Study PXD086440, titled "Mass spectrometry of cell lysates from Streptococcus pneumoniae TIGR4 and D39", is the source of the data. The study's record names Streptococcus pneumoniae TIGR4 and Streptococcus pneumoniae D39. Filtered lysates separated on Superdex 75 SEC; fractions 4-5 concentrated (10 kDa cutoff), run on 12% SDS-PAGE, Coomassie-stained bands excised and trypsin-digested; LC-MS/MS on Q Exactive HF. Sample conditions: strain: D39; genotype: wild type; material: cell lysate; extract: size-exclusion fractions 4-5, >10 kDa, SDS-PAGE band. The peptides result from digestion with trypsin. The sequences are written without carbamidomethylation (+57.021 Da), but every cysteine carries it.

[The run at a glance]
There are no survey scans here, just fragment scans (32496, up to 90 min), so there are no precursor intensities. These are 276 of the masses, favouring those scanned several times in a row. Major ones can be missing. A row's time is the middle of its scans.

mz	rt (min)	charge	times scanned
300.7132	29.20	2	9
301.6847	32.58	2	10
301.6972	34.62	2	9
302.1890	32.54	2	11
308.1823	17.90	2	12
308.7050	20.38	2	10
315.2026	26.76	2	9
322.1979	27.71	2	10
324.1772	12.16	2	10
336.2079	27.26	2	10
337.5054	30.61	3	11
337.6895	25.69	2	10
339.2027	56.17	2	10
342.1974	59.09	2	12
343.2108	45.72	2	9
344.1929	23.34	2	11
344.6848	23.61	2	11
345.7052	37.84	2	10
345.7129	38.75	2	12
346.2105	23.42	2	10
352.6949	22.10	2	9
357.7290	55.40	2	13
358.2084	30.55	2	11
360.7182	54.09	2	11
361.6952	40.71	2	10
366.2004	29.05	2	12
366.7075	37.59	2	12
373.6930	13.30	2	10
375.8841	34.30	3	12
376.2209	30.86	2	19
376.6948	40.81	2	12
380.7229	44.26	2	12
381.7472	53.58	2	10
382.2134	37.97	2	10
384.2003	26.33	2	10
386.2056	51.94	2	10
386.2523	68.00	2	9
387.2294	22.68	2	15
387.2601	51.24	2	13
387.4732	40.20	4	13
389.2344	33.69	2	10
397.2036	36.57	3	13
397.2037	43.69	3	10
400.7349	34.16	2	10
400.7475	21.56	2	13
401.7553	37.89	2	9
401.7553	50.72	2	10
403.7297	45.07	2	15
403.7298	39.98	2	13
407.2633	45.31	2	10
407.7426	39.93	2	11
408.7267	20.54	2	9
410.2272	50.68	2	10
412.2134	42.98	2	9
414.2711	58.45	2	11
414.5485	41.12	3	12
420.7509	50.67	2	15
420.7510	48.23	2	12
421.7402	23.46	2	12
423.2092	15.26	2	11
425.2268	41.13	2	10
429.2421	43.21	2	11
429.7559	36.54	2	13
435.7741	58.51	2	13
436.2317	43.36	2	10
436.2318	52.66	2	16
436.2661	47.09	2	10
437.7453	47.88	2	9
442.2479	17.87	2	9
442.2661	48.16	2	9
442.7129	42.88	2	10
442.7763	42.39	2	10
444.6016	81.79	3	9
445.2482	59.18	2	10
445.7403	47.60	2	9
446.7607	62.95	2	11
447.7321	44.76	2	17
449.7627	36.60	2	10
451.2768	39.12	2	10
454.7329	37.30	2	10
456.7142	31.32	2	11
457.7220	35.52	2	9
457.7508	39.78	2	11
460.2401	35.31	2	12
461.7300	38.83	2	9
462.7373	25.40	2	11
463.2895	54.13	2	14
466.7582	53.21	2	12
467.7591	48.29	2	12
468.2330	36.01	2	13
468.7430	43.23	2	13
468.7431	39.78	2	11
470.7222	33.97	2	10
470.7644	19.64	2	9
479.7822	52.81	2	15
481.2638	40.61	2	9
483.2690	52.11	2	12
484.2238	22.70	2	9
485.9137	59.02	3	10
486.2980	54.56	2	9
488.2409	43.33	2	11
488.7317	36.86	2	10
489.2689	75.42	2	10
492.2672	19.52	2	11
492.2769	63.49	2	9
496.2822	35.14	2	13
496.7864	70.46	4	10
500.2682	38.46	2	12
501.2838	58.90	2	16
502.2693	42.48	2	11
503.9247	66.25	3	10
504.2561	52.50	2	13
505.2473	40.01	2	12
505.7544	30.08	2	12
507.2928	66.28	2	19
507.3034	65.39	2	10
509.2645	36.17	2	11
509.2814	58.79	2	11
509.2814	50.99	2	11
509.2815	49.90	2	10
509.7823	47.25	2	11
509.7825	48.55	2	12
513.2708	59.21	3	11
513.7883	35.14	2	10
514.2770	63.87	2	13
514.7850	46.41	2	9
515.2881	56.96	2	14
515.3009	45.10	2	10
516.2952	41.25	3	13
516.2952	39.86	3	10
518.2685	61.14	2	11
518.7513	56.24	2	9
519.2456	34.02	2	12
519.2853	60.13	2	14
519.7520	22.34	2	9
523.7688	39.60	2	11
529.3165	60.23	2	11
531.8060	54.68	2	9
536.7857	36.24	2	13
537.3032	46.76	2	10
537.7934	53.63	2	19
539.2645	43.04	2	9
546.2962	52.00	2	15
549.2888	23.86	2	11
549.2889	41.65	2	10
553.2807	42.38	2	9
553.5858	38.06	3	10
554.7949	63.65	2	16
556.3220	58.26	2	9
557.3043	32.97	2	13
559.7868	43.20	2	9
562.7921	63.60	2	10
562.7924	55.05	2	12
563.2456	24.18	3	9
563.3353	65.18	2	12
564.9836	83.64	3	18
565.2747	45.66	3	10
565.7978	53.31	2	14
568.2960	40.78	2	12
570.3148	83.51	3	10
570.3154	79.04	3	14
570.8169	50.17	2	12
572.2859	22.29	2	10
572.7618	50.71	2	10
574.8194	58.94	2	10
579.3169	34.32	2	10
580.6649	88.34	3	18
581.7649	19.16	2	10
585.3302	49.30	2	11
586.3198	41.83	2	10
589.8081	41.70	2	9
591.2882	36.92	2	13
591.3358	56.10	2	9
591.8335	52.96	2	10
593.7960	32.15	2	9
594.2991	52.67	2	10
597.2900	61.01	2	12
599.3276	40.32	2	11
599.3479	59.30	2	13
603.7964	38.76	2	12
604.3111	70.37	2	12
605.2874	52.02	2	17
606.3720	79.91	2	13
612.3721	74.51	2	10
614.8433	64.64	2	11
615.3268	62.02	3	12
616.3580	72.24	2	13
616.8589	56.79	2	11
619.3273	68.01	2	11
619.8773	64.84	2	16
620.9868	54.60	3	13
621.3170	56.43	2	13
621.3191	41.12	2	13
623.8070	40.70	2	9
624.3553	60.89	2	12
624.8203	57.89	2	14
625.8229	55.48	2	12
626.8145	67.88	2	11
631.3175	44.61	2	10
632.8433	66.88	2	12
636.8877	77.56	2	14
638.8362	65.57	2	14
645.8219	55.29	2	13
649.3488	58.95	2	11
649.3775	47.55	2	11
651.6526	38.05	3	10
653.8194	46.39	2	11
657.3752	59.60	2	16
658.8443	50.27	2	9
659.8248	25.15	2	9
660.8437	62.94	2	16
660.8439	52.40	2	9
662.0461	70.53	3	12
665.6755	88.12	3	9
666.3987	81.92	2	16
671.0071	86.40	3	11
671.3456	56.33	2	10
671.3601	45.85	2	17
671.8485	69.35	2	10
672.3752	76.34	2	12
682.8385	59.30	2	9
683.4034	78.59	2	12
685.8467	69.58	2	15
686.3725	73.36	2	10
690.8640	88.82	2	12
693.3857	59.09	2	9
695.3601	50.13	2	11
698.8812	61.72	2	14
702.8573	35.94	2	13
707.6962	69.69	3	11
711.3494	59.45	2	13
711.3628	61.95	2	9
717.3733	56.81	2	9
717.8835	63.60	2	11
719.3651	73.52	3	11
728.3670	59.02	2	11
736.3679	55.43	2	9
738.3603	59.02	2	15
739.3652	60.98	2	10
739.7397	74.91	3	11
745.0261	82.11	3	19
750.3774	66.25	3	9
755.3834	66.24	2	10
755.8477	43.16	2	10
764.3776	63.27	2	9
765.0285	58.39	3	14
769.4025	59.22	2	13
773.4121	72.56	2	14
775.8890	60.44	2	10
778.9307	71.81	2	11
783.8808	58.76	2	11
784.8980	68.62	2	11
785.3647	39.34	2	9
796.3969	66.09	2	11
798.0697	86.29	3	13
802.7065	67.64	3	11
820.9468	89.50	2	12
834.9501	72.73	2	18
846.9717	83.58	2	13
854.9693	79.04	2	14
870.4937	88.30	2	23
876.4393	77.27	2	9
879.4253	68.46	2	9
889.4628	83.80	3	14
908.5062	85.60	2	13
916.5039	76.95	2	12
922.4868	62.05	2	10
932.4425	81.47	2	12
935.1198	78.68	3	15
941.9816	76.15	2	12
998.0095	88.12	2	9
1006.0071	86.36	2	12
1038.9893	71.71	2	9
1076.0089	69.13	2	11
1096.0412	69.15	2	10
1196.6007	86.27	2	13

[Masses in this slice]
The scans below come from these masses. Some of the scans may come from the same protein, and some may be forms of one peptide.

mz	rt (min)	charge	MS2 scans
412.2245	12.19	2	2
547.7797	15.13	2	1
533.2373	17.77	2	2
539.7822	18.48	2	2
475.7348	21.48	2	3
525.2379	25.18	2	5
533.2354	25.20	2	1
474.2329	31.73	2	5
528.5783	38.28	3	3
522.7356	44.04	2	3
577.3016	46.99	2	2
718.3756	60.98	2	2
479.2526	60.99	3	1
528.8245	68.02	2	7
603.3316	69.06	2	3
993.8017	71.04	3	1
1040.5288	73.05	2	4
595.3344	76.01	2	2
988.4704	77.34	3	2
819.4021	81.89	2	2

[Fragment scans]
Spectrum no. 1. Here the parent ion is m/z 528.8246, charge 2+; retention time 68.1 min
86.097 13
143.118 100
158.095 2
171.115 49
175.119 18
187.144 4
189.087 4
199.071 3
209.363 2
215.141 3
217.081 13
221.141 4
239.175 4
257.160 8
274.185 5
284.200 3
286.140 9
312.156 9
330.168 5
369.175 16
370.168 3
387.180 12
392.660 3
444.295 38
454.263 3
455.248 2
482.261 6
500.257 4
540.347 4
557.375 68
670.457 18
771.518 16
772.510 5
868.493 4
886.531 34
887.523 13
Peak annotations:
- 86.097: immonium L/I
- 143.118: a2
- 158.095: y1-NH3
- 171.115: b2
- 175.119: y1
- 189.087: internal DT-CO
- 199.071: internal DT-H2O
- 217.081: internal DT
- 257.160: y2-NH3
- 274.185: y2
- 286.140: b3
- 312.156: internal DTI-H2O
- 330.168: internal DTI
- 369.175: b4-H2O
- 387.180: b4
- 444.295: y4
- 482.261: b5-H2O
- 540.347: y5-NH3
- 557.375: y5
- 670.457: y6
- 771.518: y7
- 886.531: y8
First choice: AVDTIIGIVR [confident]
From: a variant or close relative of Peptidase T (pepT, Q97R31)

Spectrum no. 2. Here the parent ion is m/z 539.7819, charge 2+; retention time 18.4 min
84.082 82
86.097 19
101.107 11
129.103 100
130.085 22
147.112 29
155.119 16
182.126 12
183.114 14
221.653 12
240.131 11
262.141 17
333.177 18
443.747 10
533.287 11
Peak annotations:
- 84.082: immonium K-NH3
- 86.097: immonium L/I
- 101.107: a1
- 129.103: y1-H2O
- 130.085: y1-NH3
- 147.112: y1
- 182.126: b2-H2O
- 183.114: b2-NH3
- 262.141: y2
- 333.177: y3
- 533.287: y5
First choice: KASMQSIADK [likely]; alternatively KAAM(ox)QSIADK [unlikely]
From: Peptidase T (pepT, Q97R31), if the peptide is right

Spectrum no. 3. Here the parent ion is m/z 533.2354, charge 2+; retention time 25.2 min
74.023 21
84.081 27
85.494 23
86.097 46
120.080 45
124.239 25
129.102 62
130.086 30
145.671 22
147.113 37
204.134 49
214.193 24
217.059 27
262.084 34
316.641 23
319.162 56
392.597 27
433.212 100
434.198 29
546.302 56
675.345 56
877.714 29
Peak annotations:
- 86.097: immonium L/I
- 262.084: b2
- 433.212: y4
- 546.302: y5
- 675.345: y6
First choice: M(ox)NEELGSNR [confident]
From: a variant or close relative of Peptidase T (pepT, Q97R31)

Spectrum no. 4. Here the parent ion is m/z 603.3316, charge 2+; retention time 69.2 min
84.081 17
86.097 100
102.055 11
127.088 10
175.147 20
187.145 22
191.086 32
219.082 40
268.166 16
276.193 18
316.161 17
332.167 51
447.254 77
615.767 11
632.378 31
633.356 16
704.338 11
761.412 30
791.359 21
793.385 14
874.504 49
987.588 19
Peak annotations:
- 86.097: immonium L/I
- 102.055: immonium E
- 191.086: a2
- 219.082: b2
- 268.166: b3-CH4SO
- 316.161: y3-NH3
- 332.167: b3
- 632.378: y6
- 761.412: y7
- 874.504: y8
- 987.588: y9
First choice: M(ox)AILESVLASR [probable]
From: Aspartate carbamoyltransferase catalytic subunit (pyrB, Q04K46)

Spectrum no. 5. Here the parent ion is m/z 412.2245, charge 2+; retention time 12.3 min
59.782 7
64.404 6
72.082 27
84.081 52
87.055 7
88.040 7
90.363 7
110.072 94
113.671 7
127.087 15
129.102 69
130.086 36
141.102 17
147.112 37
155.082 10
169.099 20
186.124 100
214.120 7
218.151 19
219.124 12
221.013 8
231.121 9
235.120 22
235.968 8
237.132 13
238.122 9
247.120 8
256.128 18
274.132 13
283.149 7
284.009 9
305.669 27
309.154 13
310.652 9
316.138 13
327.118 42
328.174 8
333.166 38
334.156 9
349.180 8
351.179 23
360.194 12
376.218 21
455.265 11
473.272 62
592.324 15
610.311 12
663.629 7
Peak annotations:
- 72.082: immonium V
- 84.081: immonium K-NH3
- 87.055: a1
- 110.072: immonium H
- 127.087: internal PG-CO
- 129.102: y1-H2O
- 130.086: y1-NH3
- 147.112: y1
- 155.082: internal PG
- 186.124: a2
- 214.120: b2
- 218.151: y2
- 235.120: internal HP
- 256.128: internal PGT
- 305.669: y6++
- 333.166: b3-H2O
- 334.156: b3-NH3
- 351.179: b3
- 376.218: y4
- 455.265: y5-H2O
- 473.272: y5
- 592.324: y6-H2O
First choice: NVHPGTAK [confident]
From: Peptidase T (pepT, Q97R31)

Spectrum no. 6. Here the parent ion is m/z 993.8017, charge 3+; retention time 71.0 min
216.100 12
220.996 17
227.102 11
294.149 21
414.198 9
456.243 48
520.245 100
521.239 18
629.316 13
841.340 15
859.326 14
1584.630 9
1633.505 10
Peak annotations:
- 216.100: internal QS
- 227.102: internal PE
- 294.149: y2
- 414.198: internal PSTQ
- 456.243: y4-CH4SO
- 520.245: y4
- 841.340: b8-H2O
- 859.326: b8
First choice: SDEHSTTTPSTQSQVDFATNVLIPEM(ox)K [possible]
From: Peptidase T (pepT, Q97R31), if the peptide is right

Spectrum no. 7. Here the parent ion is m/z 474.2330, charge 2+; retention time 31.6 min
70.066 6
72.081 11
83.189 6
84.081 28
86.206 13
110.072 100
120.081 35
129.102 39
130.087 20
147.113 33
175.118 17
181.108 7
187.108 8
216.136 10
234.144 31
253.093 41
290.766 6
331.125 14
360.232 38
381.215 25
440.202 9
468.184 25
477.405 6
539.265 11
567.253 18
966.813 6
Peak annotations:
- 72.081: immonium V
- 84.081: immonium K-NH3
- 110.072: immonium H
- 120.081: immonium F
- 129.102: y1-H2O
- 130.087: y1-NH3
- 147.113: y1
- 216.136: y2-H2O
- 234.144: y2
- 253.093: b2
- 331.125: internal DSGA
- 381.215: y3
- 468.184: b5
- 567.253: b6
First choice: HDSGAVFSK [confident]
From: Aspartate carbamoyltransferase catalytic subunit (pyrB, Q04K46)

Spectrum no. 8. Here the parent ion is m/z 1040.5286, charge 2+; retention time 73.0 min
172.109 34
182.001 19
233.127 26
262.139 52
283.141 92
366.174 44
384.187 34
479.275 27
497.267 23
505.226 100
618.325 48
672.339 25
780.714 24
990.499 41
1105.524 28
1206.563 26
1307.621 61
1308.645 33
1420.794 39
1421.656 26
Peak annotations:
- 233.127: a2
- 262.139: y2
- 497.267: internal PGQTL
- 505.226: y5
- 990.499: y10
- 1105.524: y11
- 1206.563: y12
- 1307.621: y13
First choice: YPGQTLITTDGTTLLGADDK [probable]
From: Peptidase T (pepT, Q97R31)

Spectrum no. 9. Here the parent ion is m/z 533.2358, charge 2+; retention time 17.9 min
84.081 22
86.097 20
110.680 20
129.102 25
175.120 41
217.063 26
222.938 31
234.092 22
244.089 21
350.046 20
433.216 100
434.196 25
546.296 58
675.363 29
Peak annotations:
- 86.097: immonium L/I
- 175.120: y1
- 234.092: a2
- 433.216: y4
- 546.296: y5
First choice: M(ox)NEELGSNR [probable]
From: a variant or close relative of Peptidase T (pepT, Q97R31)

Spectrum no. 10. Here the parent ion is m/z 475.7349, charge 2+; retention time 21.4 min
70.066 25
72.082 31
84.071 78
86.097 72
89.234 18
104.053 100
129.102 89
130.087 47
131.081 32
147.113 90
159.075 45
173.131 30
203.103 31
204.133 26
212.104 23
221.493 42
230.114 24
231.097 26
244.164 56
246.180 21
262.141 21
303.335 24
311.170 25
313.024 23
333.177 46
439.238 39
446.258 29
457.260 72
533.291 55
Peak annotations:
- 86.097: immonium L/I
- 104.053: immonium M
- 129.102: y1-H2O
- 130.087: y1-NH3
- 131.081: a2
- 147.113: y1
- 159.075: b2
- 262.141: y2
- 333.177: y3
- 446.258: y4
- 533.291: y5
First choice: ASMQSIADK [confident]
From: Peptidase T (pepT, Q97R31)

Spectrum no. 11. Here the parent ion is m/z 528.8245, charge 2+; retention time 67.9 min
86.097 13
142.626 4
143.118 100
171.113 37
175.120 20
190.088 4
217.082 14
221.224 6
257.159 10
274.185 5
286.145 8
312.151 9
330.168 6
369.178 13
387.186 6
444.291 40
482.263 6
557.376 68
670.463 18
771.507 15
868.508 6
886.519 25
Same precursor as scan 1 and at about the same time. The peaks in common include that scan's b4, y1, y2, y4, y5, y6, y7 and y8.
Peak annotations:
- 86.097: immonium L/I
- 143.118: a2
- 171.113: b2
- 175.120: y1
- 217.082: internal DT
- 257.159: y2-NH3
- 274.185: y2
- 286.145: b3
- 330.168: internal DTI
- 369.178: b4-H2O
- 387.186: b4
- 444.291: y4
- 482.263: b5-H2O
- 557.376: y5
- 670.463: y6
- 771.507: y7
- 886.519: y8
First choice: AVDTIIGIVR [confident]
From: a variant or close relative of Peptidase T (pepT, Q97R31)

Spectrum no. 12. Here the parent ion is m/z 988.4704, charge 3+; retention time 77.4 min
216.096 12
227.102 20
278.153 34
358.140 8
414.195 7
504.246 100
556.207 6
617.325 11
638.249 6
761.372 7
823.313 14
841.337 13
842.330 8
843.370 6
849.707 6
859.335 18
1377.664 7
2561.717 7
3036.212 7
Peak annotations:
- 216.096: internal QS
- 227.102: internal PE
- 278.153: y2
- 358.140: internal PEM
- 414.195: internal PSTQ
- 504.246: y4
- 556.207: b5
- 617.325: y5
- 841.337: b8-H2O
- 859.335: b8
First choice: SDEHSTTTPSTQSQVDFATNVLIPEMK [possible]
From: Peptidase T (pepT, Q97R31), if the peptide is right

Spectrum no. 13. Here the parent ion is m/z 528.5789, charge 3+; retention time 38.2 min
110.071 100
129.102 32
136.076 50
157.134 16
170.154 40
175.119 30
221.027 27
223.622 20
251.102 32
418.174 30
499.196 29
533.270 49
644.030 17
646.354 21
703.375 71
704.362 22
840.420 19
Peak annotations:
- 110.071: immonium H
- 136.076: immonium Y
- 175.119: y1
- 533.270: y4
- 646.354: y5
- 703.375: y6
First choice: EDYHAQHGLTQER [probable]
From: Aspartate carbamoyltransferase catalytic subunit (pyrB, Q04K46)

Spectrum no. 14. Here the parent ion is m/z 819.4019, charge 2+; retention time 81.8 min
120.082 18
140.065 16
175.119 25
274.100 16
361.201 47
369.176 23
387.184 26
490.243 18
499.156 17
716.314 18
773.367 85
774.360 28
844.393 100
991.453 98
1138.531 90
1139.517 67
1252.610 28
Peak annotations:
- 120.082: immonium F
- 175.119: y1
- 274.100: internal GSE
- 361.201: y2
- 369.176: b4-H2O
- 387.184: b4
- 490.243: y3
- 773.367: y6
- 844.393: y7
- 991.453: y8
- 1138.531: y9
First choice: LGSELFFAGPEEWR [confident]
From: Aspartate carbamoyltransferase catalytic subunit (pyrB, Q04K46)

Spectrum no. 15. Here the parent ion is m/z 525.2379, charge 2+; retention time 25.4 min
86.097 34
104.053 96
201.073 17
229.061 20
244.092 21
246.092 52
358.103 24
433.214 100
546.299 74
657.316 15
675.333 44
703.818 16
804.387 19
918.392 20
Relative to scan 3, this peptide measures about 16.00 Da lighter. The peaks in common include scan 3's y4, y5 and y6. Moved by the same mass: that scan's b2 to 246.092.
Peak annotations:
- 86.097: immonium L/I
- 104.053: immonium M
- 229.061: b2-NH3
- 244.092: internal NE
- 246.092: b2
- 358.103: b3-NH3
- 433.214: y4
- 546.299: y5
- 675.333: y6
- 804.387: y7
First choice: MNEELGSNR [confident]
From: a variant or close relative of Peptidase T (pepT, Q97R31)

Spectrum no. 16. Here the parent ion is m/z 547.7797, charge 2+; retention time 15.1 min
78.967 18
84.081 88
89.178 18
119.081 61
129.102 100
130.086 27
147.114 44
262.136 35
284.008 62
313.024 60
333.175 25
Relative to scan 10, the neutral mass is about 144.09 Da heavier. The peaks in common include scan 10's y1, y2 and y3.
Peak annotations:
- 84.081: immonium K-NH3
- 129.102: y1-H2O
- 130.086: y1-NH3
- 147.114: y1
- 262.136: y2
- 333.175: y3
First choice: KASM(ox)QSIADK [probable]
From: Peptidase T (pepT, Q97R31)

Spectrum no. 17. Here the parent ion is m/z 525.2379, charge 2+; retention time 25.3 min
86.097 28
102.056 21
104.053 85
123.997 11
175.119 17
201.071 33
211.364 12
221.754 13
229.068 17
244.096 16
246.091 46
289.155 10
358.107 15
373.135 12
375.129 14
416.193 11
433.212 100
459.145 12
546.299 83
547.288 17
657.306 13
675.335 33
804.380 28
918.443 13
Same precursor as scan 15 and at about the same time. Recurring here: that scan's b2, y4, y5, y6 and y7.
Peak annotations:
- 86.097: immonium L/I
- 102.056: immonium E
- 104.053: immonium M
- 175.119: y1
- 229.068: b2-NH3
- 246.091: b2
- 358.107: b3-NH3
- 373.135: internal NEE
- 375.129: b3
- 416.193: y4-NH3
- 433.212: y4
- 546.299: y5
- 675.335: y6
- 804.380: y7
- 918.443: y8
First choice: MNEELGSNR [confident]
From: a variant or close relative of Peptidase T (pepT, Q97R31)

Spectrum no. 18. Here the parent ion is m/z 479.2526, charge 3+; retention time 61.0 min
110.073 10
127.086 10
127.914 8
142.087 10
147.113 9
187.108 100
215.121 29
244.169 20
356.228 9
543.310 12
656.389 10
Peak annotations:
- 110.073: immonium H
- 147.113: y1
- 187.108: a2
- 244.169: y2
- 543.310: y5
- 656.389: y6
First choice: DVEIADHLVEAPK [probable]
From: Aspartate carbamoyltransferase catalytic subunit (pyrB, Q04K46)

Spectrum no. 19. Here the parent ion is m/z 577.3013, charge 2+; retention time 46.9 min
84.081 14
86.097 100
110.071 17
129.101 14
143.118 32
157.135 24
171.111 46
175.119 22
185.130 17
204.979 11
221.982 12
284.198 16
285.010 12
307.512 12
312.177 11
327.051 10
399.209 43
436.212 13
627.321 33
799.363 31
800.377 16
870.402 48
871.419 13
Peak annotations:
- 86.097: immonium L/I
- 110.071: immonium H
- 143.118: a2
- 157.135: internal AI-CO
- 171.111: b2
- 175.119: y1
- 185.130: internal AI
- 284.198: b3
- 399.209: y3
- 627.321: y5
- 799.363: y7
- 870.402: y8
First choice: VAIAGDLDHSR [confident]
From: Aspartate carbamoyltransferase catalytic subunit (pyrB, Q04K46)

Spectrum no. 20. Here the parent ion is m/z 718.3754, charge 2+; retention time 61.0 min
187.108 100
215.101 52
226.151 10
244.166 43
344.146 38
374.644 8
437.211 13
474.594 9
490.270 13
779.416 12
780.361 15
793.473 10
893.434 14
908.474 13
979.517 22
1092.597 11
Peak annotations:
- 187.108: a2
- 215.101: b2
- 244.166: y2
- 344.146: b3
- 437.211: internal IADH
- 490.270: y9++
- 780.361: b7
- 893.434: b8
- 908.474: y8
- 979.517: y9
- 1092.597: y10
First choice: DVEIADHLVEAPK [confident]
From: Aspartate carbamoyltransferase catalytic subunit (pyrB, Q04K46)

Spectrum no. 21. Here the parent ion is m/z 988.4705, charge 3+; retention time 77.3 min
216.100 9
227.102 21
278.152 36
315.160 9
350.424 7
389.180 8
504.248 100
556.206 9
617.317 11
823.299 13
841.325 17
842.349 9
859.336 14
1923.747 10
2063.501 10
Peak annotations:
- 216.100: internal QS
- 227.102: internal PE
- 278.152: y2
- 389.180: y3-H2O
- 504.248: y4
- 556.206: b5
- 841.325: b8-H2O
- 842.349: b16-H2O++
- 859.336: b8
First choice: SDEHSTTTPSTQSQVDFATNVLIPEMK [possible]
From: Peptidase T (pepT, Q97R31), if the peptide is right

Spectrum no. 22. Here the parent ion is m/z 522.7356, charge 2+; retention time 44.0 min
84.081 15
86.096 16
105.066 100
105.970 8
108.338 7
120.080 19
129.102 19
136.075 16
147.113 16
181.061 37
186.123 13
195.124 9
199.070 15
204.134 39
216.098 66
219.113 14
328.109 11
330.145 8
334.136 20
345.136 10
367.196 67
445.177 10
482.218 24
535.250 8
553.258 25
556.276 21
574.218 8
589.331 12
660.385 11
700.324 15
Peak annotations:
- 84.081: immonium K-NH3
- 120.080: immonium F
- 129.102: y1-H2O
- 136.075: immonium Y
- 147.113: y1
- 186.123: y2-H2O
- 199.070: b2-NH3
- 204.134: y2
- 216.098: b2
- 219.113: internal FA
- 328.109: b3-NH3
- 334.136: internal FAD
- 345.136: b3
- 367.196: y3
- 482.218: y4
- 535.250: y5-H2O
- 553.258: y5
- 700.324: y6
First choice: SQEFADYGK [confident]
From: Aspartate carbamoyltransferase catalytic subunit (pyrB, Q04K46)

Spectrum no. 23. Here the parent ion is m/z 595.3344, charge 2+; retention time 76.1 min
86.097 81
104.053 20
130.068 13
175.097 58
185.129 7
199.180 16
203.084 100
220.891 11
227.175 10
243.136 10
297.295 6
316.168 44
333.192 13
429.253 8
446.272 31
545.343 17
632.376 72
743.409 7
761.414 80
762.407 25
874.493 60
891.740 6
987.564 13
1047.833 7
Relative to scan 4, the neutral mass is about 15.99 Da lighter. Recurring here: scan 4's y6, y7 and y8. Shifted by that mass: scan 4's b2 to 203.084, b3 to 316.168.
Peak annotations:
- 86.097: immonium L/I
- 104.053: immonium M
- 185.129: internal AI
- 199.180: internal IL-CO
- 203.084: b2
- 227.175: internal IL
- 316.168: b3
- 333.192: y3
- 429.253: b4
- 446.272: y4
- 545.343: y5
- 632.376: y6
- 743.409: y7-H2O
- 761.414: y7
- 874.493: y8
- 987.564: y9
First choice: MAILESVLASR [confident]
From: Aspartate carbamoyltransferase catalytic subunit (pyrB, Q04K46)

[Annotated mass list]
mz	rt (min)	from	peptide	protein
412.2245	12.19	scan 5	NVHPGTAK	pepT
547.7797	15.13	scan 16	KASM(ox)QSIADK	pepT
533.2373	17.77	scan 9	M(ox)NEELGSNR	a variant or close relative of pepT
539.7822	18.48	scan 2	KASMQSIADK (uncertain)	pepT, if the peptide is right
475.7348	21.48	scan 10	ASMQSIADK	pepT
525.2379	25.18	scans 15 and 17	MNEELGSNR	a variant or close relative of pepT
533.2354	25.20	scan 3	M(ox)NEELGSNR	a variant or close relative of pepT
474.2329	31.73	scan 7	HDSGAVFSK	pyrB
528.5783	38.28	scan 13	EDYHAQHGLTQER	pyrB
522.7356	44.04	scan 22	SQEFADYGK	pyrB
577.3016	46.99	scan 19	VAIAGDLDHSR	pyrB
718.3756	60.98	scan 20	DVEIADHLVEAPK	pyrB
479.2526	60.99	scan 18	DVEIADHLVEAPK	pyrB
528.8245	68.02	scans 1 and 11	AVDTIIGIVR	a variant or close relative of pepT
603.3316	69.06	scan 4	M(ox)AILESVLASR	pyrB
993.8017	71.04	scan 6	SDEHSTTTPSTQSQVDFATNVLIPEM(ox)K (uncertain)	pepT, if the peptide is right
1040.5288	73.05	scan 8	YPGQTLITTDGTTLLGADDK	pepT
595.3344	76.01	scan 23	MAILESVLASR	pyrB
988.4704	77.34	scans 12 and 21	SDEHSTTTPSTQSQVDFATNVLIPEMK (uncertain)	pepT, if the peptide is right
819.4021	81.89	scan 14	LGSELFFAGPEEWR	pyrB

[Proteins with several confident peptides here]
- Scans 1, 3, 5, 8, 9, 10, 11, 15, 16 and 17: 6 peptides of Peptidase T (pepT, Q97R31) or of its close relatives. Scans 2, 6, 12 and 21 may belong here too.
- Scans 4, 7, 13, 14, 18, 19, 20, 22 and 23: 7 peptides of Aspartate carbamoyltransferase catalytic subunit (pyrB, Q04K46). These scans cover residues 159-169, 181-203, 227-248, 267-279 and 294-304 of its 307 residues.